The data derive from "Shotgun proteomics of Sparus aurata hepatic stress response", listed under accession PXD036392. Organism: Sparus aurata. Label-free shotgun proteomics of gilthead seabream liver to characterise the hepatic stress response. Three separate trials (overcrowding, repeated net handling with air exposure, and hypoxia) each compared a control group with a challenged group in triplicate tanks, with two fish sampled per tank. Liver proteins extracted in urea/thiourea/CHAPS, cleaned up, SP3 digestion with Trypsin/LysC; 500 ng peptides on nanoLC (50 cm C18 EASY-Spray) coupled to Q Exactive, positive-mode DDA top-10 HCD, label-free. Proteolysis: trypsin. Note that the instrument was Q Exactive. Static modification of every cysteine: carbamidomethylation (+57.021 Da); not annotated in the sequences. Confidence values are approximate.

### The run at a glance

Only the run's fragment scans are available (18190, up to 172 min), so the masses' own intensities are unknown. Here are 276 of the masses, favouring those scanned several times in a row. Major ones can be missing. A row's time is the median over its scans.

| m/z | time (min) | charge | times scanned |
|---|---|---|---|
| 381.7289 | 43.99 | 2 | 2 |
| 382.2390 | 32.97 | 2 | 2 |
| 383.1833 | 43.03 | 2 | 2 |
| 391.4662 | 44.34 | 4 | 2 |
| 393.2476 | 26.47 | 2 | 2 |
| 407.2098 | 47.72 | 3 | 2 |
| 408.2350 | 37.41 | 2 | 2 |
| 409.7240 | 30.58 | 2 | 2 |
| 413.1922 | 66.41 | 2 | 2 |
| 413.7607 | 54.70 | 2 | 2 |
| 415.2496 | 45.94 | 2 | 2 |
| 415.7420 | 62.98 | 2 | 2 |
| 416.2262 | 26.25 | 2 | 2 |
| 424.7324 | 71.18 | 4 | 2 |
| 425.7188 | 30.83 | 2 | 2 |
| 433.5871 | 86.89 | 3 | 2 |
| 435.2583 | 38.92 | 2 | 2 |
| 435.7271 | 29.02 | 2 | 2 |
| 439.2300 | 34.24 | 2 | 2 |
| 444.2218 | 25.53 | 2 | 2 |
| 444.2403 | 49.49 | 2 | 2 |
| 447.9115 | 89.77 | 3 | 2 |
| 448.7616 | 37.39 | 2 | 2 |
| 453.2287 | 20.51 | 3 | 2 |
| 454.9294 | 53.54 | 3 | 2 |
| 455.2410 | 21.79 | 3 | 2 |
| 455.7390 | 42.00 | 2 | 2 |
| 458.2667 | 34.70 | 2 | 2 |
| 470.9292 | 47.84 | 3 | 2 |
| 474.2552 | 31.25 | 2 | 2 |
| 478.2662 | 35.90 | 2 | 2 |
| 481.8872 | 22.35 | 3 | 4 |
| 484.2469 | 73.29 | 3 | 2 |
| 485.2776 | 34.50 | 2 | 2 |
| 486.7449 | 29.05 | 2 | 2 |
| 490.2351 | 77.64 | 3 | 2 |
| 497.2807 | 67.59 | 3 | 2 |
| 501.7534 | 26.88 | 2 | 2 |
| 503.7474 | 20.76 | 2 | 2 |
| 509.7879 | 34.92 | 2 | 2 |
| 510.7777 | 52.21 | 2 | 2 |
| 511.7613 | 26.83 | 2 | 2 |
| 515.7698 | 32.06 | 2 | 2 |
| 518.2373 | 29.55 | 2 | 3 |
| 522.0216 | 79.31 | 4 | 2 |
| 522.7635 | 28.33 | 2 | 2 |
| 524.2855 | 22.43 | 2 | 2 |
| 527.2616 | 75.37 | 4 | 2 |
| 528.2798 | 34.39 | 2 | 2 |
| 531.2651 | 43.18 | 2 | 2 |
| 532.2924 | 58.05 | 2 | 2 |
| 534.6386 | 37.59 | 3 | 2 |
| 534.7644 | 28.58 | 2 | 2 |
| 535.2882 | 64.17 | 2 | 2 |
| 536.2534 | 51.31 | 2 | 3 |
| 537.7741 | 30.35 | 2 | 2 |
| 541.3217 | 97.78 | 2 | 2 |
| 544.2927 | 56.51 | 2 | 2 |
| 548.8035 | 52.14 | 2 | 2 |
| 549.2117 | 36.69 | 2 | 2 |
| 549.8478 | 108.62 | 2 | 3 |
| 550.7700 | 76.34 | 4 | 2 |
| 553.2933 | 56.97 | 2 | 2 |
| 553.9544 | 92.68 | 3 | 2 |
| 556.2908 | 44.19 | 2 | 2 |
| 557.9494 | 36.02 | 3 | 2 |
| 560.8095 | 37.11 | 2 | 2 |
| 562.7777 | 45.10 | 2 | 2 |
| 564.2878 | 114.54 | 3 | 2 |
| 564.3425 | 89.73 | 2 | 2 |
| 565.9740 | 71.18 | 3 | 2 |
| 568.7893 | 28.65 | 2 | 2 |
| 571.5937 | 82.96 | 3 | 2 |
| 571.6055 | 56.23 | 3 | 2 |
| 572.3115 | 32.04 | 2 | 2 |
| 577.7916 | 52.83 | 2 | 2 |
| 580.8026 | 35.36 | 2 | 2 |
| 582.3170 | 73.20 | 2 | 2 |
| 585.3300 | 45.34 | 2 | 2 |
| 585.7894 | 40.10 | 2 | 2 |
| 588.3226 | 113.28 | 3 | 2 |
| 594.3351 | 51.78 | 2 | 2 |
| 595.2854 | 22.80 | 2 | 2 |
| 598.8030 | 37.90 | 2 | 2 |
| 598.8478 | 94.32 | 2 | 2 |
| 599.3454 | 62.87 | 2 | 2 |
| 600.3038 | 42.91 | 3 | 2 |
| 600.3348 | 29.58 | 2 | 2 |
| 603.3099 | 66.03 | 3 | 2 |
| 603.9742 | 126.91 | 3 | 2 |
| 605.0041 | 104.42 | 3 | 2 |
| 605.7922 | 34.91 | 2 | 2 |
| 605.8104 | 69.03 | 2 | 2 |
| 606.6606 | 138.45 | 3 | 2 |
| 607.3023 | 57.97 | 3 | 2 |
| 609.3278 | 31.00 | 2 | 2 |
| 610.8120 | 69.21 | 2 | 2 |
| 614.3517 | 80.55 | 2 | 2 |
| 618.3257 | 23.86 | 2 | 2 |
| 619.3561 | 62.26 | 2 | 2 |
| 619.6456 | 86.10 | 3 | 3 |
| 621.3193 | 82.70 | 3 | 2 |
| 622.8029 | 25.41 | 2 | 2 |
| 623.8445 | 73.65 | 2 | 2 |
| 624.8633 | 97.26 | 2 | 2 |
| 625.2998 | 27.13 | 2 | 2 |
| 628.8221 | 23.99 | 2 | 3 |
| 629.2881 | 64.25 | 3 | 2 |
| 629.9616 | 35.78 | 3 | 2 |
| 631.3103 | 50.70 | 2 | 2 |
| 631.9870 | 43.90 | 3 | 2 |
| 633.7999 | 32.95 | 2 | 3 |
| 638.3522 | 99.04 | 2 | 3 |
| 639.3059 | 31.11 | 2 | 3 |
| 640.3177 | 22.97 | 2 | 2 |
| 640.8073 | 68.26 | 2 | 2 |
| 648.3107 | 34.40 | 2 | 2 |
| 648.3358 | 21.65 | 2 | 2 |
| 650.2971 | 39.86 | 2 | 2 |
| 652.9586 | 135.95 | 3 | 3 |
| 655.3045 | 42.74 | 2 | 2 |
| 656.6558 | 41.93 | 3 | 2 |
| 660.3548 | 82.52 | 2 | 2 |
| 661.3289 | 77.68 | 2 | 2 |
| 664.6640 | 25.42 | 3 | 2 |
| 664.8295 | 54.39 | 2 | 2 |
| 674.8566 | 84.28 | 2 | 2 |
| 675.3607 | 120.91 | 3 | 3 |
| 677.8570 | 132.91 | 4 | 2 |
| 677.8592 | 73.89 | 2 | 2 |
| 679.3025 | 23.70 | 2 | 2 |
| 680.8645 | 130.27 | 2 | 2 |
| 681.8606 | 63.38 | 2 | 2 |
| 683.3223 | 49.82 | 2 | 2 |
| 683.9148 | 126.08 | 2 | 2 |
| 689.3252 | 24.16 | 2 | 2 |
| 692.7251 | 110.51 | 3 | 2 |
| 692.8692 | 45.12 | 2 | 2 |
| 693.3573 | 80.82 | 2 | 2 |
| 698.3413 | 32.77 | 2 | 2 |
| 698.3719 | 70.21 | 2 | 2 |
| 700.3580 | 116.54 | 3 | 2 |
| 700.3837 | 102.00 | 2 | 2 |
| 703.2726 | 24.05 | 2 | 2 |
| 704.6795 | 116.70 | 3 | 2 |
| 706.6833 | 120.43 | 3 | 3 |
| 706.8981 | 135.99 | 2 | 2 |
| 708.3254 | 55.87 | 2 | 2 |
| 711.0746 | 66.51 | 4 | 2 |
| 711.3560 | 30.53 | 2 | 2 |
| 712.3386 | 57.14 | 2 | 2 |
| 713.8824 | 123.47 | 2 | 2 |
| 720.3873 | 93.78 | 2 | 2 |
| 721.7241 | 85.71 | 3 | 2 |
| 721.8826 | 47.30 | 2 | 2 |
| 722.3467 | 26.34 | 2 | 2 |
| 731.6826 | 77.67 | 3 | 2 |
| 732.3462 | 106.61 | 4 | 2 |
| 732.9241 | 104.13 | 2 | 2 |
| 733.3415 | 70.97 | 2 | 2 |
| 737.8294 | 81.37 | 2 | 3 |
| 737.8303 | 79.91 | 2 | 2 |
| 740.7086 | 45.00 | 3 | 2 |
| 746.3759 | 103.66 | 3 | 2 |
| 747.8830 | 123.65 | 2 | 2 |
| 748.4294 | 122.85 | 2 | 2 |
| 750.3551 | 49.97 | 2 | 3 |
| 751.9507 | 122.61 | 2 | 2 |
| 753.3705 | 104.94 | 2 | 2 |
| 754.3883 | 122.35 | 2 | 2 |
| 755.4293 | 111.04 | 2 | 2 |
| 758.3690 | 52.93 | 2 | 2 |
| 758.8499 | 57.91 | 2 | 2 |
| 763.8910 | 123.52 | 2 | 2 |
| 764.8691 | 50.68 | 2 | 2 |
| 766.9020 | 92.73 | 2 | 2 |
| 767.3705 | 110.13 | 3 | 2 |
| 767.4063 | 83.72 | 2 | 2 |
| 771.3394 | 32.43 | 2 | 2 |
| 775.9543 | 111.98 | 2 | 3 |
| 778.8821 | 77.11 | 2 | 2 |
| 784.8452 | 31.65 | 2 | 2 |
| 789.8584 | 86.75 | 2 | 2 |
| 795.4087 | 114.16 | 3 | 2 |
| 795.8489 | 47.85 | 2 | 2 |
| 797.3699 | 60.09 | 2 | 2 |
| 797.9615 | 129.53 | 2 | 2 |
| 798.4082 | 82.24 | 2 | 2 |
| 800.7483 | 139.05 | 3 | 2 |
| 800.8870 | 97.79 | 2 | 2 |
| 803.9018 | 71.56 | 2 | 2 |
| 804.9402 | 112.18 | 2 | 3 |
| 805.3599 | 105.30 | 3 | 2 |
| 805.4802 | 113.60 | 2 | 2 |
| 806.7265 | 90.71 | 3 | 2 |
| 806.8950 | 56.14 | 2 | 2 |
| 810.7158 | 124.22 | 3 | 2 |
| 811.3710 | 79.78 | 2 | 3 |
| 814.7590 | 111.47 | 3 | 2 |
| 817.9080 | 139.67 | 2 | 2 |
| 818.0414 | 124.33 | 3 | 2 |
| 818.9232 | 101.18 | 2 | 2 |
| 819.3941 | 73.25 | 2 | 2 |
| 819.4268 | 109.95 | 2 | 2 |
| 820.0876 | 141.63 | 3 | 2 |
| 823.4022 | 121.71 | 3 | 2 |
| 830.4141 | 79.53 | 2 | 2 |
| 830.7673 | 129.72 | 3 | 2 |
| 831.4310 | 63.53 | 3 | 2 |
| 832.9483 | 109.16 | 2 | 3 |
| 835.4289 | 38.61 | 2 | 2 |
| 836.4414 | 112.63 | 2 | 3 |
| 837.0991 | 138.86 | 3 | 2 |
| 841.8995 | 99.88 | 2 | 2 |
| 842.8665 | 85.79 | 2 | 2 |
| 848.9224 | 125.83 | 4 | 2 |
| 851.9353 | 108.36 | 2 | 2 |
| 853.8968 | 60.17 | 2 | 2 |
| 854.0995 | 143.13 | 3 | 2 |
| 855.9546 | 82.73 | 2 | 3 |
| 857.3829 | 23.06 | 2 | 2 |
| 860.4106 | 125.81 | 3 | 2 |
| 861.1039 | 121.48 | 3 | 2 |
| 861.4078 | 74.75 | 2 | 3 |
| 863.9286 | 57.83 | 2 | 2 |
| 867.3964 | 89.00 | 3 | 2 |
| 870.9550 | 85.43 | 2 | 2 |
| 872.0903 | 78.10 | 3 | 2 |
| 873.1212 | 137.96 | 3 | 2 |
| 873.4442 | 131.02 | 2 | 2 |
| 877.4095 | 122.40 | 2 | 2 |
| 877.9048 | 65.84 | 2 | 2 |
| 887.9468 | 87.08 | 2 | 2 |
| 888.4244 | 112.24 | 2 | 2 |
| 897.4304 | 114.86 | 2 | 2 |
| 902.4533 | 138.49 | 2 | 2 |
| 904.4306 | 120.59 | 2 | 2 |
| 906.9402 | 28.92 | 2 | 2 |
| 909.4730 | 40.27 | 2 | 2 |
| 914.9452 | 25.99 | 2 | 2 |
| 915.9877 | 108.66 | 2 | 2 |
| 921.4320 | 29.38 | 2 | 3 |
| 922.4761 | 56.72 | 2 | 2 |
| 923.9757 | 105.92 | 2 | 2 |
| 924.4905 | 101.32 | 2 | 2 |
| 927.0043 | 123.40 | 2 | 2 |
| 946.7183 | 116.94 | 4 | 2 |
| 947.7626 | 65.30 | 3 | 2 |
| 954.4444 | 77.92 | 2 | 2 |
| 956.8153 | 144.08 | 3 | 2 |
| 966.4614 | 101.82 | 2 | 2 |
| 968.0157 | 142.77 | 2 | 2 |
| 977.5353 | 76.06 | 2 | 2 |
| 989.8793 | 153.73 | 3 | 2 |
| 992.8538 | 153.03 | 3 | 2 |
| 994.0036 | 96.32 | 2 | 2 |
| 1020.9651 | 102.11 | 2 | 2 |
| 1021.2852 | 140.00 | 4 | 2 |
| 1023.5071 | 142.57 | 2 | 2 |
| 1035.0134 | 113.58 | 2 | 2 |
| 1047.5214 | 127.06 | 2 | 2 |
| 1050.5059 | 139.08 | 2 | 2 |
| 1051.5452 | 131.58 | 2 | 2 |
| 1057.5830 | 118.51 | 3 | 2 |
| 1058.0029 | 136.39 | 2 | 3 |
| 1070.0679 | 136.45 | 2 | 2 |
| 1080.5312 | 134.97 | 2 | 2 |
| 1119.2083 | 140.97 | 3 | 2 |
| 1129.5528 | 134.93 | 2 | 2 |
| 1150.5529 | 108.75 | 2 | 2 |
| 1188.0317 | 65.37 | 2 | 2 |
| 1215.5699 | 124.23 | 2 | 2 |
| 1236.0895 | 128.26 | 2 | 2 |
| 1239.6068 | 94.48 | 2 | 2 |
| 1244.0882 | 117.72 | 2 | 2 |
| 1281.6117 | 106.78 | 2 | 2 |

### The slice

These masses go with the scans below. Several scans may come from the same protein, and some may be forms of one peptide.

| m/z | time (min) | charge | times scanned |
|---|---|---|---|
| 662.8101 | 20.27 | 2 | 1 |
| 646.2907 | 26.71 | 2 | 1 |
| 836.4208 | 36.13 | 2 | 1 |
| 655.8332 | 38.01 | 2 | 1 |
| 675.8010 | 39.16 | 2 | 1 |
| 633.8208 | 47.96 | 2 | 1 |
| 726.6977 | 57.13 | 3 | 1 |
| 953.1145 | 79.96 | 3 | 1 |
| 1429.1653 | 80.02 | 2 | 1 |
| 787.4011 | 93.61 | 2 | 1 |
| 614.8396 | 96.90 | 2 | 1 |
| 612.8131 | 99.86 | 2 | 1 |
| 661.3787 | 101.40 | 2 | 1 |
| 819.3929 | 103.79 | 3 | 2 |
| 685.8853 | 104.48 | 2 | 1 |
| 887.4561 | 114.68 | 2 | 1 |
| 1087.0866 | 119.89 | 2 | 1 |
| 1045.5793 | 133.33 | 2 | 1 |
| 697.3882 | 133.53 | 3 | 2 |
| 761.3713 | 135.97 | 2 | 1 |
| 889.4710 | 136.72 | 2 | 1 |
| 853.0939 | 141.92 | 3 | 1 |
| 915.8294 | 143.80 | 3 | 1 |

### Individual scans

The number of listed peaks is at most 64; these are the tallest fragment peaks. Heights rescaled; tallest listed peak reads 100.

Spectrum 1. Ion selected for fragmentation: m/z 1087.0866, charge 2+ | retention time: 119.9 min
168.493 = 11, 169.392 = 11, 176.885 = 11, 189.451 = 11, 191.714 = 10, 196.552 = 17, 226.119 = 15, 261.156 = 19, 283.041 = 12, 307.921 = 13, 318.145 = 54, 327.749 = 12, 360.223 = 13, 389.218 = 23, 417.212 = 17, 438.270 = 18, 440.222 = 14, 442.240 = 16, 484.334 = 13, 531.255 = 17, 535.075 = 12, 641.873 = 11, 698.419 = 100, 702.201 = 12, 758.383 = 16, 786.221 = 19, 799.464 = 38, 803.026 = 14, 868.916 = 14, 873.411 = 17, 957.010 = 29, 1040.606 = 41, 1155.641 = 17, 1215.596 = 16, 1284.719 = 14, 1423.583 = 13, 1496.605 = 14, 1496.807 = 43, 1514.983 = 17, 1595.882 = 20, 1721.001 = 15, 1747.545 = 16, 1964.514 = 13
Proposed peptide: FIPGYVGGVQDGALTPAGLVNK [0.90]
From: 7-dehydrocholesterol reductase (DHCR7, A0A671TZ88)
Marked peaks:
226.119,internal PAG
261.156,b2+
318.145,internal PGY
360.223,y3+
417.212,internal PGYV
438.270,internal PAGLV
531.255,internal PGYVGG
698.419,y7+
799.464,y8+
957.010,y20++
1040.606,y11+
1155.641,y12+
1496.807,y16+
1595.882,y17+

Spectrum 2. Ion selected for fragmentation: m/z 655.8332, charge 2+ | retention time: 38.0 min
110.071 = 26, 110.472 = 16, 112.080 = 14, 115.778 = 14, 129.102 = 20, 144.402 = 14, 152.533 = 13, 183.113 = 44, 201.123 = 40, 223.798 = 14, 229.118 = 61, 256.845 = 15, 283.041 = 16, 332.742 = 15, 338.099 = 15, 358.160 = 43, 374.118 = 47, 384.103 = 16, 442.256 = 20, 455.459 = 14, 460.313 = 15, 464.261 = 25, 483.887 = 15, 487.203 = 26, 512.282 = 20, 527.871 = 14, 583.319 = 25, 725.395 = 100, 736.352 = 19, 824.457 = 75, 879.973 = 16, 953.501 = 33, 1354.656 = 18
Proposed peptide: LDEEVAAAHLDK [0.99]
From: adenosylhomocysteinase (AHCY, A0A671UQ44)
Marked peaks:
110.071,H immonium
129.102,y1-H2O+
201.123,a2+
229.118,b2+
358.160,b3+
374.118,internal DEE
487.203,b4+
512.282,y4+
583.319,y5+
725.395,y7+
824.457,y8+
953.501,y9+

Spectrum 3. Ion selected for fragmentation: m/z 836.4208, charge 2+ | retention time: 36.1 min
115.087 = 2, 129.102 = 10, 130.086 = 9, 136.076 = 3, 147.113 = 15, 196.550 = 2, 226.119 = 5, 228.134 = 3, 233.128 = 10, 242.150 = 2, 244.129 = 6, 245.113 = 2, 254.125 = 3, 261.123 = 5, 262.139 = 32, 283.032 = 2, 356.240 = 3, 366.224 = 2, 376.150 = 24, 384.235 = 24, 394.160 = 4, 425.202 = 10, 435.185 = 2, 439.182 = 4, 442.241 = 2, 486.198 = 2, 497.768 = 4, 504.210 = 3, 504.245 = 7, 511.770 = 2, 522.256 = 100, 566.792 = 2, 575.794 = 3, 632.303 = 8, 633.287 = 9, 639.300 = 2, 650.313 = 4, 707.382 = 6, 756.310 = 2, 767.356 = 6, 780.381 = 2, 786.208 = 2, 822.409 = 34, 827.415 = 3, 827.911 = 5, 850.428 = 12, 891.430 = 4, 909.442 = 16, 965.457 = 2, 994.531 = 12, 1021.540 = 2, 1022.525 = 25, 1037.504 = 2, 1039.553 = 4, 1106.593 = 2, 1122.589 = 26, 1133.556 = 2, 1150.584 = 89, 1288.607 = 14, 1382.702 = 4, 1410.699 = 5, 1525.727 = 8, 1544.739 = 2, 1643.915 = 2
Proposed peptide: INRPPEDSIQPYDK [0.99]
From: UTP--glucose-1-phosphate uridylyltransferase (UGP2, A0A671WT44)
Marked peaks:
129.102,y1-H2O+
130.086,y1-NH3+
136.076,Y immonium
147.113,y1+
226.119,internal QP
228.134,b2+
233.128,internal PY-CO
242.150,internal IQ
244.129,y2-H2O+
245.113,y2-NH3+
261.123,internal PY
262.139,y2+
356.240,a3+
366.224,b3-H2O+
376.150,internal PYD
384.235,b3+
425.202,y3+
439.182,internal PPED
504.210,internal QPYD
504.245,y4-H2O+
511.770,b9++
522.256,y4+
566.792,b10-H2O++
575.794,b10++
632.303,y5-H2O+
633.287,y5-NH3+
639.300,internal PPEDSI
650.313,y5+
707.382,b6+
822.409,b7+
827.415,precursor-H2O++
827.911,precursor-NH3++
850.428,y7+
891.430,b8-H2O+
909.442,b8+
965.457,y8+
994.531,a9+
1022.525,b9+
1122.589,a10+
1133.556,b10-NH3+
1150.584,b10+
1288.607,y11+
1382.702,a12+
1410.699,b12+
1525.727,b13+

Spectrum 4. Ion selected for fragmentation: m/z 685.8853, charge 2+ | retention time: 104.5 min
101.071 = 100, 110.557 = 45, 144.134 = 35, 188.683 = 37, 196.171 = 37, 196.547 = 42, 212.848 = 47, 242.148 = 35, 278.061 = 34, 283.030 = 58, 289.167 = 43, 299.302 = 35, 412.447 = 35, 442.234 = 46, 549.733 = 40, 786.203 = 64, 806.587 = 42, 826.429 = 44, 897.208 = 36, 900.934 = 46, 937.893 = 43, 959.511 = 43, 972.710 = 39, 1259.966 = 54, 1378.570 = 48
Proposed peptide: none found

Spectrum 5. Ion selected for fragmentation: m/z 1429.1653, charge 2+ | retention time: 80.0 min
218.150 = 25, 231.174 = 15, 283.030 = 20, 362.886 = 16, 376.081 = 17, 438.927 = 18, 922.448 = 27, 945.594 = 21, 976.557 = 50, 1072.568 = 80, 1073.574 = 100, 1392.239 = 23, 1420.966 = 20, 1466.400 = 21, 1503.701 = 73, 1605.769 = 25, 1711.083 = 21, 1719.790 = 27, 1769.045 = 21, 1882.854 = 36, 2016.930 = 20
Proposed peptide: GVNIGGAGSYVYDTPANNNASSTGVDSAAK [0.60]; else other [0.40]
From: Cysteine-rich protein 2 (CRIP2, A0A671YVS2), if the peptide is right
Marked peaks:
218.150,y2+
922.448,y10+
1503.701,y16+
1719.790,y18+
1882.854,y19+

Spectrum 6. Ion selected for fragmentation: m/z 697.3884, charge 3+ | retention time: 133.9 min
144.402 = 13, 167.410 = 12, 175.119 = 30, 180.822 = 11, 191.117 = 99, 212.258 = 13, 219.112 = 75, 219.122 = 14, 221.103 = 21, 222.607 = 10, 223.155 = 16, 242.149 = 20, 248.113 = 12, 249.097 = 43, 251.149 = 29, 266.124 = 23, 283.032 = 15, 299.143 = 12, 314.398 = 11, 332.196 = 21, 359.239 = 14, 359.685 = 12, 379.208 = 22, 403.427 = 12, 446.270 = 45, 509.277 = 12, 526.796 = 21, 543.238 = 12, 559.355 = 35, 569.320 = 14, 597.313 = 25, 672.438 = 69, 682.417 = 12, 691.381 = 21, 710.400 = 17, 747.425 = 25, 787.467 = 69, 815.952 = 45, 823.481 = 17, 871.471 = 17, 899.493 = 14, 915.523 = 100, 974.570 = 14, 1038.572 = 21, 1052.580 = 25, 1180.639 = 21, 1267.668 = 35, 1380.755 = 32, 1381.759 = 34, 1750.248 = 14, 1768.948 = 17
Proposed peptide: AFLQHILSQHQDLLSAIR [0.99]
From: ATP synthase subunit alpha (ATP5F1A, A0A671TQ15)
Marked peaks:
175.119,y1+
191.117,a2+
219.112,b2+
223.155,internal HI-CO
242.149,internal LQ
251.149,internal HI
266.124,internal QH
332.196,b3+
359.239,y3+
379.208,internal LQH
446.270,y4+
526.796,y9++
559.355,y5+
569.320,a5+
597.313,b5+
672.438,y6+
691.381,precursor-H2O+++
710.400,b6+
747.425,y13++
787.467,y7+
815.952,y14++
823.481,b7+
871.471,y15-NH3++
915.523,y8+
1038.572,b9+
1052.580,y9+
1180.639,y10+
1267.668,y11+
1380.755,y12+
1381.759,y12+ isotope

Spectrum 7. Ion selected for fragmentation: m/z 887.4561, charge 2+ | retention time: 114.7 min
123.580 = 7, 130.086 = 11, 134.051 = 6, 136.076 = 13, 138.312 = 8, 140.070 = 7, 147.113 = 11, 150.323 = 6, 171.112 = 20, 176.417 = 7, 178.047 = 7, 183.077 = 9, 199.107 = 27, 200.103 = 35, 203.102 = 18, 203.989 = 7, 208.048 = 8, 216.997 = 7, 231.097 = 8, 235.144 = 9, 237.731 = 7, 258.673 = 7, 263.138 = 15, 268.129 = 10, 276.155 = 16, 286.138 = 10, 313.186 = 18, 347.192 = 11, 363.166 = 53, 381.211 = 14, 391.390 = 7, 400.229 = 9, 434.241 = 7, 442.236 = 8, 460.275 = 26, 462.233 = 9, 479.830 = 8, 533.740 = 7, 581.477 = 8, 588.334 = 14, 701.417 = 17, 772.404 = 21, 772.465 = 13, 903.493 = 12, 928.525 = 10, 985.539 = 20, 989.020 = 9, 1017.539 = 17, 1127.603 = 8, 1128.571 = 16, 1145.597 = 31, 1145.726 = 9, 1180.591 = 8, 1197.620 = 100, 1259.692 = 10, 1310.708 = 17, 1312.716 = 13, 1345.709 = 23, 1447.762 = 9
Proposed peptide: TEPTSLQNMALQLAEK [0.99]
From: Eukaryotic translation initiation factor 3 subunit C (EIF3C, A0A671YKL5)
Marked peaks:
130.086,y1-NH3+
147.113,y1+
203.102,a2+
231.097,b2+
268.129,internal PTS-H2O
276.155,y2+
286.138,internal PTS
313.186,internal ALQ
347.192,y3+
460.275,y4+
588.334,y5+
701.417,y6+
772.404,y14++
903.493,y8+
1017.539,y9+
1128.571,y10-NH3+
1145.597,y10+
1345.709,y12+
Probably mixed in: AQYVLPDGSTLNIGPAR, 2+, precursor 886.47. Ions: b2+ 200.103, b3+ 363.166, y4+ 400.229, b4+ 462.233, y9+ 928.525, y10+ 985.539, y12+ 1197.620, y13+ 1310.708

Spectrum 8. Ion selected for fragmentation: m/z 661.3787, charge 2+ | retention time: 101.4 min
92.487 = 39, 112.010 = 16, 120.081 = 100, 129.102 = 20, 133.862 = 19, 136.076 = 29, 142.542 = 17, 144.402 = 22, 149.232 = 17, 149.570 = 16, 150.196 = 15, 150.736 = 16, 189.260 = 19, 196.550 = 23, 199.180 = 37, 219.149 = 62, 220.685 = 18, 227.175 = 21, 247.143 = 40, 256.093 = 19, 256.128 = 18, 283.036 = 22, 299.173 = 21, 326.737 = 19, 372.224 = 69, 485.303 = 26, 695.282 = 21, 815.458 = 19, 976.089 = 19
Proposed peptide: FVFLTQTLPQK [0.90]
From: Carboxylesterase type B domain-containing protein (A0A671U713)
Marked peaks:
120.081,F immonium
129.102,y1-H2O+
219.149,a2+
247.143,b2+
372.224,y3+
485.303,y4+
815.458,y7+

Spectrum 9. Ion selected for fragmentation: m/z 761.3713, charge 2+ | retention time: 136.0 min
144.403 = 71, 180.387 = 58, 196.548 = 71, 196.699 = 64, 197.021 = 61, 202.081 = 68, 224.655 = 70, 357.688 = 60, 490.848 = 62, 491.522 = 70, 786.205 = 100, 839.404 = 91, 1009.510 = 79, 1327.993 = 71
Proposed peptide: SNDPVAVAFSDMLR [0.60]; else other [0.40]
From: Tropomodulin 2 (TMOD3, A0A671XXZ7), if the peptide is right
Marked peaks:
202.081,b2+
839.404,y7+
1009.510,y9+

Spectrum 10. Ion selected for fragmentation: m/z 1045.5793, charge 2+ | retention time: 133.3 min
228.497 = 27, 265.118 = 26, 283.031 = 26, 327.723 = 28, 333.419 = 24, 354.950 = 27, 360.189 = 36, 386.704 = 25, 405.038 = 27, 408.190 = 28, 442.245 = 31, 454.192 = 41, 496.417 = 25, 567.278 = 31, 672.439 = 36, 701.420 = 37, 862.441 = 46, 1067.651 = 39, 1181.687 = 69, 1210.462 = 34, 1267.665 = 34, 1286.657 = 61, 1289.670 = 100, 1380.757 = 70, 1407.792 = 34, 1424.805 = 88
Proposed peptide: LTYSTVSGVNGPLVILDNVK picked at isotope +1 [0.85]; else other [0.15]
From: Vacuolar proton pump subunit B (atp6v1ba, A0A671UXZ1)
Marked peaks:
360.189,b3-H2O+
701.420,y6+
1067.651,y10+
1181.687,y11+
1289.670,b13+
1407.792,y14-NH3+
1424.805,y14+

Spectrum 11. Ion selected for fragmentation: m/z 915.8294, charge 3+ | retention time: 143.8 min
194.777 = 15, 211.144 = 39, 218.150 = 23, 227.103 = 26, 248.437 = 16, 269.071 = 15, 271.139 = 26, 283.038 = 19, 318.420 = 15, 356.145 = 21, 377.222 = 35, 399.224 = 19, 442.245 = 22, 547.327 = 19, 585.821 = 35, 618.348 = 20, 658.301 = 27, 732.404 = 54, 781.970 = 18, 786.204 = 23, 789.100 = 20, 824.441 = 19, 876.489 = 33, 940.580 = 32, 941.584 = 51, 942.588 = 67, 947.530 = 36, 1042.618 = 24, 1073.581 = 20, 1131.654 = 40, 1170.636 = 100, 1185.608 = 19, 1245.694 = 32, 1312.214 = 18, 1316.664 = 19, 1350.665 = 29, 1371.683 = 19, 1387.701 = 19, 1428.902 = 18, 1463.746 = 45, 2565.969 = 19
Proposed peptide: AAQIELLHALANIANENNLGQGIMVK [0.90]
From: Eukaryotic translation initiation factor 3 subunit C (EIF3C, A0A671YKL5)
Marked peaks:
271.139,b3+
377.222,y3+
547.327,y5+
732.404,y7+
876.489,b8+
947.530,b9+
1073.581,y10+
1131.654,b11+
1245.694,b12+
1316.664,y12+
1387.701,y13+

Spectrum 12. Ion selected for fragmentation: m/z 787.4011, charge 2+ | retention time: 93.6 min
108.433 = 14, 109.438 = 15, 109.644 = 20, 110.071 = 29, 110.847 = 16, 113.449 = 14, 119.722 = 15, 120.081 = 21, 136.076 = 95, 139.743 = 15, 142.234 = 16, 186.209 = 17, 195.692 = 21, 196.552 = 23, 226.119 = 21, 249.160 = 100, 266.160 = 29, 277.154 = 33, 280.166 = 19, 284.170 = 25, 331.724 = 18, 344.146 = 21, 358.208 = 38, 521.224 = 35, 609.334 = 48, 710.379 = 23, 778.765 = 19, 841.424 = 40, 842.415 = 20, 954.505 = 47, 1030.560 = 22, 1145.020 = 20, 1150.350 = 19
Proposed peptide: YIEDVIMTPLDHK [0.99]
From: 6-pyruvoyl tetrahydrobiopterin synthase (PTS, A0A671V752)
Marked peaks:
110.071,H immonium
136.076,Y immonium
249.160,a2+
266.160,y2-H2O+
277.154,b2+
284.170,y2+
344.146,internal EDV
521.224,b4+
609.334,y5+
710.379,y6+
841.424,y7+
954.505,y8+

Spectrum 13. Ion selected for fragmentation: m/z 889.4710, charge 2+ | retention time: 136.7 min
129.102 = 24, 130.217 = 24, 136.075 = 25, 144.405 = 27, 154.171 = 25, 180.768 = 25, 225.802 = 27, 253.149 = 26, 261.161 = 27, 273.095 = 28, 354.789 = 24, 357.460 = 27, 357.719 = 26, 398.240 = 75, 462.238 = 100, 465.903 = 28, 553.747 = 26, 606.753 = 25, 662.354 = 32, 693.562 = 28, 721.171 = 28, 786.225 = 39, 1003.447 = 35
Proposed peptide: IFNTNNLWISLPAM(ox)K [0.60]; else other [0.40]
From: UTP--glucose-1-phosphate uridylyltransferase (UGP2, A0A671WT44), if the peptide is right
Marked peaks:
129.102,y1-H2O+
261.161,b2+
398.240,y4-CH4SO+
462.238,y4+
662.354,y6+

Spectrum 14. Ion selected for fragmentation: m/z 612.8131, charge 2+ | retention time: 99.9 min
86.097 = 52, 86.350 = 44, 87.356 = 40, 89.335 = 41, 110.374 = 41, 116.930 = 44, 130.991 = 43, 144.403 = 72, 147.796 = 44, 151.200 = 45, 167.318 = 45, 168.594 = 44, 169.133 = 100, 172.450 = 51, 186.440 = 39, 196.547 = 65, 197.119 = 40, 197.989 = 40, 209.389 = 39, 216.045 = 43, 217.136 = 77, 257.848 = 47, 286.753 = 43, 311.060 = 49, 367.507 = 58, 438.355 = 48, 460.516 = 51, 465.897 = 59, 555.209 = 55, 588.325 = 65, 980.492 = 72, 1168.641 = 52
Proposed peptide: LMTSGFWGVAR [0.60]; else other [0.40]
From: 7-dehydrocholesterol reductase (DHCR7, A0A671TZ88), if the peptide is right
Marked peaks:
86.097,L/I immonium
217.136,a2+
588.325,y5+
980.492,y9+

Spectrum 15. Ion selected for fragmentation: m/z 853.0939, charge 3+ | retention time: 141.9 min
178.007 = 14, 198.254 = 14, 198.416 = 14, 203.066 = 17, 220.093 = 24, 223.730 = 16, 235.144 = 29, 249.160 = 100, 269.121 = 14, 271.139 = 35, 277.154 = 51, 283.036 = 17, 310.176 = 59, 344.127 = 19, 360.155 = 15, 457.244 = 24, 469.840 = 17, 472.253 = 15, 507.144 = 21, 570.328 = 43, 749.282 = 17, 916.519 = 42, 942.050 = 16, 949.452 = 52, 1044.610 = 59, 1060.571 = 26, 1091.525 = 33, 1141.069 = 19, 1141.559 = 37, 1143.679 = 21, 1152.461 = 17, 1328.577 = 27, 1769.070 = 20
Proposed peptide: IYVGNLPMDVQERDIEDLFYK [0.90]
From: Serine/arginine-rich splicing factor 9 (SRSF9, A0A671XML5)
Marked peaks:
249.160,a2+
271.139,internal VGN
277.154,b2+
310.176,y2+
344.127,internal PMD
457.244,y3+
570.328,y4+
949.452,y15++
1091.525,y18++
1141.069,y19++

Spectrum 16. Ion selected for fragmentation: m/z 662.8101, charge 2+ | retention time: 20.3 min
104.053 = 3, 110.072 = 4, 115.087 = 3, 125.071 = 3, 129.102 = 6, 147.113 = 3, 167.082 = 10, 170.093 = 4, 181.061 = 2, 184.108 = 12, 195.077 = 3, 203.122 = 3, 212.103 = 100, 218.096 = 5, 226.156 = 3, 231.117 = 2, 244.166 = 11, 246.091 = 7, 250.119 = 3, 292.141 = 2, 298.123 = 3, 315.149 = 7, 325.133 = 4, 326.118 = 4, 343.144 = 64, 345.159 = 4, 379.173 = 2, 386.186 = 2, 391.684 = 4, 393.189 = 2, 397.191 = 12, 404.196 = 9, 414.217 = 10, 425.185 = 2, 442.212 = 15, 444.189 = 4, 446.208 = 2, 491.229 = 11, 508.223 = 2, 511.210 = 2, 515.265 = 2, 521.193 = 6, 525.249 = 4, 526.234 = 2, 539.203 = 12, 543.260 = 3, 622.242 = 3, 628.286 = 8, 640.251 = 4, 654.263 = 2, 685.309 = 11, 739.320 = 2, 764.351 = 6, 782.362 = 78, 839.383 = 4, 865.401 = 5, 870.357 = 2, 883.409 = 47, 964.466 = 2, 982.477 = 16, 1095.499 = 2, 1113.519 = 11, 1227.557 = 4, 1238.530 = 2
Proposed peptide: PNMVTPGHSCPK [0.99]
From: Fructose-bisphosphate aldolase B (aldob, P53447)
Marked peaks:
104.053,M immonium
110.072,H immonium
129.102,y1-H2O+
147.113,y1+
184.108,a2+
195.077,b2-NH3+
203.122,internal MV-CO
212.103,b2+
218.096,internal NM-CO
226.156,y2-H2O+
231.117,internal MV
244.166,y2+
246.091,internal NM
292.141,internal PGH
315.149,a3+
325.133,b3-H2O+
326.118,b3-NH3+
343.144,b3+
345.159,internal NMV
379.173,internal PGHS
386.186,y3-H2O+
391.684,y7++
393.189,internal TPGH
404.196,y3+
414.217,a4+
425.185,b4-NH3+
442.212,b4+
446.208,internal NMVT
491.229,y4+
515.265,a5+
525.249,b5-H2O+
526.234,b5-NH3+
539.203,internal PGHSC
543.260,b5+
628.286,y5+
685.309,y6+
764.351,y7-H2O+
782.362,y7+
865.401,y8-H2O+
883.409,y8+
964.466,y9-H2O+
982.477,y9+
1095.499,y10-H2O+
1113.519,y10+
1227.557,y11+

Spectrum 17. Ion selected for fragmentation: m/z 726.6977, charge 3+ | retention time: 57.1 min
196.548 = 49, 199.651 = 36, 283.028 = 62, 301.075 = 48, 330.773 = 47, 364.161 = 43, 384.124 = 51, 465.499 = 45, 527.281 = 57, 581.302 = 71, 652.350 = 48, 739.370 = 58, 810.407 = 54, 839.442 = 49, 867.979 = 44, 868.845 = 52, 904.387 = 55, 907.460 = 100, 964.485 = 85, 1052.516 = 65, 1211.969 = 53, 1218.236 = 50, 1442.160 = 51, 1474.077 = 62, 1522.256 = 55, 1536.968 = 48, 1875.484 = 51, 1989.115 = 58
Proposed peptide: LSTQSSQVGAPASGPASAGTFTR [0.90]
From: chitinase (LOC115585718, A0A671UVJ1)
Marked peaks:
581.302,y5+
739.370,y7+
810.407,y8+
907.460,y9+
964.485,y10+

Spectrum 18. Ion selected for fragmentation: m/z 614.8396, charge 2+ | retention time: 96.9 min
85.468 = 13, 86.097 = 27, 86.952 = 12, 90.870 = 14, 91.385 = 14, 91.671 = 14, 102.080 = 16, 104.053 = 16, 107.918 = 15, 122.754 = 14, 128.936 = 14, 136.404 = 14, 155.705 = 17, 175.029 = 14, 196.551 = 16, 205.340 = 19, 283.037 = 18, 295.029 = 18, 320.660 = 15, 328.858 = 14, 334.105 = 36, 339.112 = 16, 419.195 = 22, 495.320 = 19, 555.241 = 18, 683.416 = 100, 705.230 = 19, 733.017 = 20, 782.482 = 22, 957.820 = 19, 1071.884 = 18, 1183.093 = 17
Proposed peptide: IMSSLLSPPQR [0.60]; else other [0.40]
From: Bromodomain containing 10 (BRD10, A0A671YBH1), if the peptide is right
Marked peaks:
86.097,L/I immonium
104.053,M immonium
419.195,b4+

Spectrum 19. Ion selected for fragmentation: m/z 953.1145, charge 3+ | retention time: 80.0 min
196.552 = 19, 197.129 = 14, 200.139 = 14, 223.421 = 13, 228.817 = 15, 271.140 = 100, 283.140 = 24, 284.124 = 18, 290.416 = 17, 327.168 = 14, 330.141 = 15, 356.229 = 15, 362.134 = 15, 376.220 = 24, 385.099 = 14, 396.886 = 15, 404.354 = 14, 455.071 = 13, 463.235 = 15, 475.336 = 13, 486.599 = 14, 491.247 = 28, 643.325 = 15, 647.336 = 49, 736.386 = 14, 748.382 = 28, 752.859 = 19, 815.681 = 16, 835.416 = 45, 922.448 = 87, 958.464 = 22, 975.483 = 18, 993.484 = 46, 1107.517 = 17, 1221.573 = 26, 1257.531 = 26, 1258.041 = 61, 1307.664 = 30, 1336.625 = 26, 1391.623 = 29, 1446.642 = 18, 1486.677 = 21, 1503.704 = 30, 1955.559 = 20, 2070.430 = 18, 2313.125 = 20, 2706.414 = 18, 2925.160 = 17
Proposed peptide: GVNIGGAGSYVYDTPANNNASSTGVDSAAK [0.90]
From: Cysteine-rich protein 2 (CRIP2, A0A671YVS2)
Marked peaks:
200.139,y2-H2O+
271.140,b3+
283.140,internal PAN
376.220,y4+
491.247,y5+
647.336,y7+
748.382,y8+
835.416,y9+
922.448,y10+
958.464,b11-NH3+
975.483,b11+
993.484,y11+
1221.573,y13+
1336.625,b14-H2O+
1486.677,y16-NH3+
1503.704,y16+

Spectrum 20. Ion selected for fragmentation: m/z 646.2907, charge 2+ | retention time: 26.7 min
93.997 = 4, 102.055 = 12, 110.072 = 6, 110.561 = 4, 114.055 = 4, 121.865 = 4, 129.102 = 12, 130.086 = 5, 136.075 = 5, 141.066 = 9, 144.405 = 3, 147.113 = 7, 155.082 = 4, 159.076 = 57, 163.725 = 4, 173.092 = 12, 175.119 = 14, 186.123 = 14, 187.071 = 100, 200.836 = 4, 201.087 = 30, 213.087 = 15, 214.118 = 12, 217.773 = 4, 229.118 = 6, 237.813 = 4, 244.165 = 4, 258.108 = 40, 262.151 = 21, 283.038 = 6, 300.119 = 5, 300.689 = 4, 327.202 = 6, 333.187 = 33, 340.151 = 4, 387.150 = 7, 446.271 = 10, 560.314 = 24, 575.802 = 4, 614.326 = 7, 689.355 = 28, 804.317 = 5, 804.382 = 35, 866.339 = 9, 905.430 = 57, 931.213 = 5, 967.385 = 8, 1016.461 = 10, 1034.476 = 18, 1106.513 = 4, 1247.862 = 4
Proposed peptide: DAAETDENIASR [0.99]
From: Ubiquinol-cytochrome-c reductase complex assembly factor 3 (UQCC3, A0A2D1CJ24)
Marked peaks:
102.055,E immonium
159.076,a2+
173.092,internal AE-CO
175.119,y1+
187.071,b2+
201.087,internal AE
258.108,b3+
262.151,y2+
333.187,y3+
387.150,b4+
446.271,y4+
560.314,y5+
689.355,y6+
804.382,y7+
905.430,y8+
1016.461,y9-H2O+
1034.476,y9+

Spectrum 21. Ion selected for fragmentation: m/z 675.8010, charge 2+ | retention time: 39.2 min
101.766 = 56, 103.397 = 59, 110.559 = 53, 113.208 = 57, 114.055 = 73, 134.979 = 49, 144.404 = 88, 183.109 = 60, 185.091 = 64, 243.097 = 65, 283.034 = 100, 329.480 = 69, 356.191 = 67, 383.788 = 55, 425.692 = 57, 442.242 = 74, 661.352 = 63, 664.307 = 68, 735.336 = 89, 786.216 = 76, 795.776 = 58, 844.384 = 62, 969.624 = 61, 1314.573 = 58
Proposed peptide: (ac)-AETNGTAGMEATR [0.90]
From: 7-dehydrocholesterol reductase (DHCR7, A0A671TZ88)
Marked peaks:
114.055,b1+
243.097,b2+
664.307,y6+
735.336,y7+

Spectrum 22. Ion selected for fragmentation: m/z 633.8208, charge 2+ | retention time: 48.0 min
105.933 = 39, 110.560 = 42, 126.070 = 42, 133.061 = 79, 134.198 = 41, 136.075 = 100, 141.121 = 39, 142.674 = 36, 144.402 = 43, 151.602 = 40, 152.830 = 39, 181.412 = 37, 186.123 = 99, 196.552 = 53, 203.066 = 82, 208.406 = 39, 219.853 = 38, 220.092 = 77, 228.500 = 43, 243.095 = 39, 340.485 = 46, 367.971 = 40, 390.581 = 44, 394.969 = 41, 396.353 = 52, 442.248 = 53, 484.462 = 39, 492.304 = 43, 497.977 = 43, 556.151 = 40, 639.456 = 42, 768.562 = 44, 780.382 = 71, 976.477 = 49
Proposed peptide: IPAASAGPDPAVSN [0.60]; else other [0.40]
From: Hydroxymethylglutaryl-CoA synthase (HMGCS1, A0A671Y689), if the peptide is right
Marked peaks:
133.061,y1+
203.066,y2-NH3+
220.092,y2+
780.382,b9+

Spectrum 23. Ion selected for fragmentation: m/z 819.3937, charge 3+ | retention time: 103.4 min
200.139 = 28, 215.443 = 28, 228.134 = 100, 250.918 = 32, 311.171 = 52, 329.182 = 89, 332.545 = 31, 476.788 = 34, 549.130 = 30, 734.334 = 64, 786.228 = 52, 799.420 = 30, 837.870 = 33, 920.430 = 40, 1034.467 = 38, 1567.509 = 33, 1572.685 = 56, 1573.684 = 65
Proposed peptide: INTLNLNTPYDYNSVMQYHR [0.45]; else LNTLNLNTPYDYNSVMQYHR [0.45]
Mass alone cannot separate the I and L versions.
From: Metalloendopeptidase (LOC115586108, A0A671XG91)
Marked peaks (first sequence):
200.139,a2+
228.134,b2+
311.171,b3-H2O+
329.182,b3+
734.334,y5+
920.430,y7+
1034.467,y8+
1572.685,y12+
1573.684,y12+ isotope

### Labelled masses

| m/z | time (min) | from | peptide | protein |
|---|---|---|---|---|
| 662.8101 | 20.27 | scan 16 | PNMVTPGHSCPK | aldob |
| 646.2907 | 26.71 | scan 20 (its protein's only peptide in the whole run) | DAAETDENIASR | UQCC3 (rests on one peptide) |
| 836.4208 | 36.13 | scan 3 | INRPPEDSIQPYDK | UGP2 |
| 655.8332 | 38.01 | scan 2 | LDEEVAAAHLDK | AHCY |
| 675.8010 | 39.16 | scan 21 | (ac)-AETNGTAGMEATR | DHCR7 |
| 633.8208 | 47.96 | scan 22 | IPAASAGPDPAVSN (uncertain) | HMGCS1, if the peptide is right |
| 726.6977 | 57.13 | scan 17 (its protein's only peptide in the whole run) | LSTQSSQVGAPASGPASAGTFTR | chitinase (A0A671UVJ1) (rests on one peptide) |
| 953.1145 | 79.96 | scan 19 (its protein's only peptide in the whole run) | GVNIGGAGSYVYDTPANNNASSTGVDSAAK | CRIP2 (rests on one peptide) |
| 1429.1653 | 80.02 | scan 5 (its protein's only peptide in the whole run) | GVNIGGAGSYVYDTPANNNASSTGVDSAAK (uncertain) | CRIP2, if the peptide is right (rests on one peptide) |
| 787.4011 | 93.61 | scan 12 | YIEDVIMTPLDHK | PTS |
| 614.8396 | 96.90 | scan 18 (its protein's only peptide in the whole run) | IMSSLLSPPQR (uncertain) | BRD10, if the peptide is right (rests on one peptide) |
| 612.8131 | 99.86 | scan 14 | LMTSGFWGVAR (uncertain) | DHCR7, if the peptide is right |
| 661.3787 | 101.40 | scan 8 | FVFLTQTLPQK | Carboxylesterase type B domain-containing protein (A0A671U713) |
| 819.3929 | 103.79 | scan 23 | INTLNLNTPYDYNSVMQYHR (I or L uncertain) | Metalloendopeptidase (A0A671XG91) |
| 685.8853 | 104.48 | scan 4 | no label | - |
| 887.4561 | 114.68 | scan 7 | TEPTSLQNMALQLAEK | EIF3C |
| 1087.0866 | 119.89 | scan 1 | FIPGYVGGVQDGALTPAGLVNK | DHCR7 |
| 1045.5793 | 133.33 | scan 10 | LTYSTVSGVNGPLVILDNVK picked at isotope +1 | atp6v1ba |
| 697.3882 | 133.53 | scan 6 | AFLQHILSQHQDLLSAIR | ATP5F1A |
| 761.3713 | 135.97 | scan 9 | SNDPVAVAFSDMLR (uncertain) | TMOD3, if the peptide is right |
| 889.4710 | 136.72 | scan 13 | IFNTNNLWISLPAM(ox)K (uncertain) | UGP2, if the peptide is right |
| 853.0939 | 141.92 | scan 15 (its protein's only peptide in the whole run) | IYVGNLPMDVQERDIEDLFYK | SRSF9 (rests on one peptide) |
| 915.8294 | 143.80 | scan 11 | AAQIELLHALANIANENNLGQGIMVK | EIF3C |

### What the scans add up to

- Scans 1 and 21: 2 peptides of 7-dehydrocholesterol reductase (DHCR7, A0A671TZ88). These scans cover residues 2-14 and 127-148 of its 481 residues. Scan 14 may belong here too.
- Scans 7 and 11: 2 peptides of Eukaryotic translation initiation factor 3 subunit C (EIF3C, A0A671YKL5). These scans cover residues 347-372 and 845-860 of its 941 residues.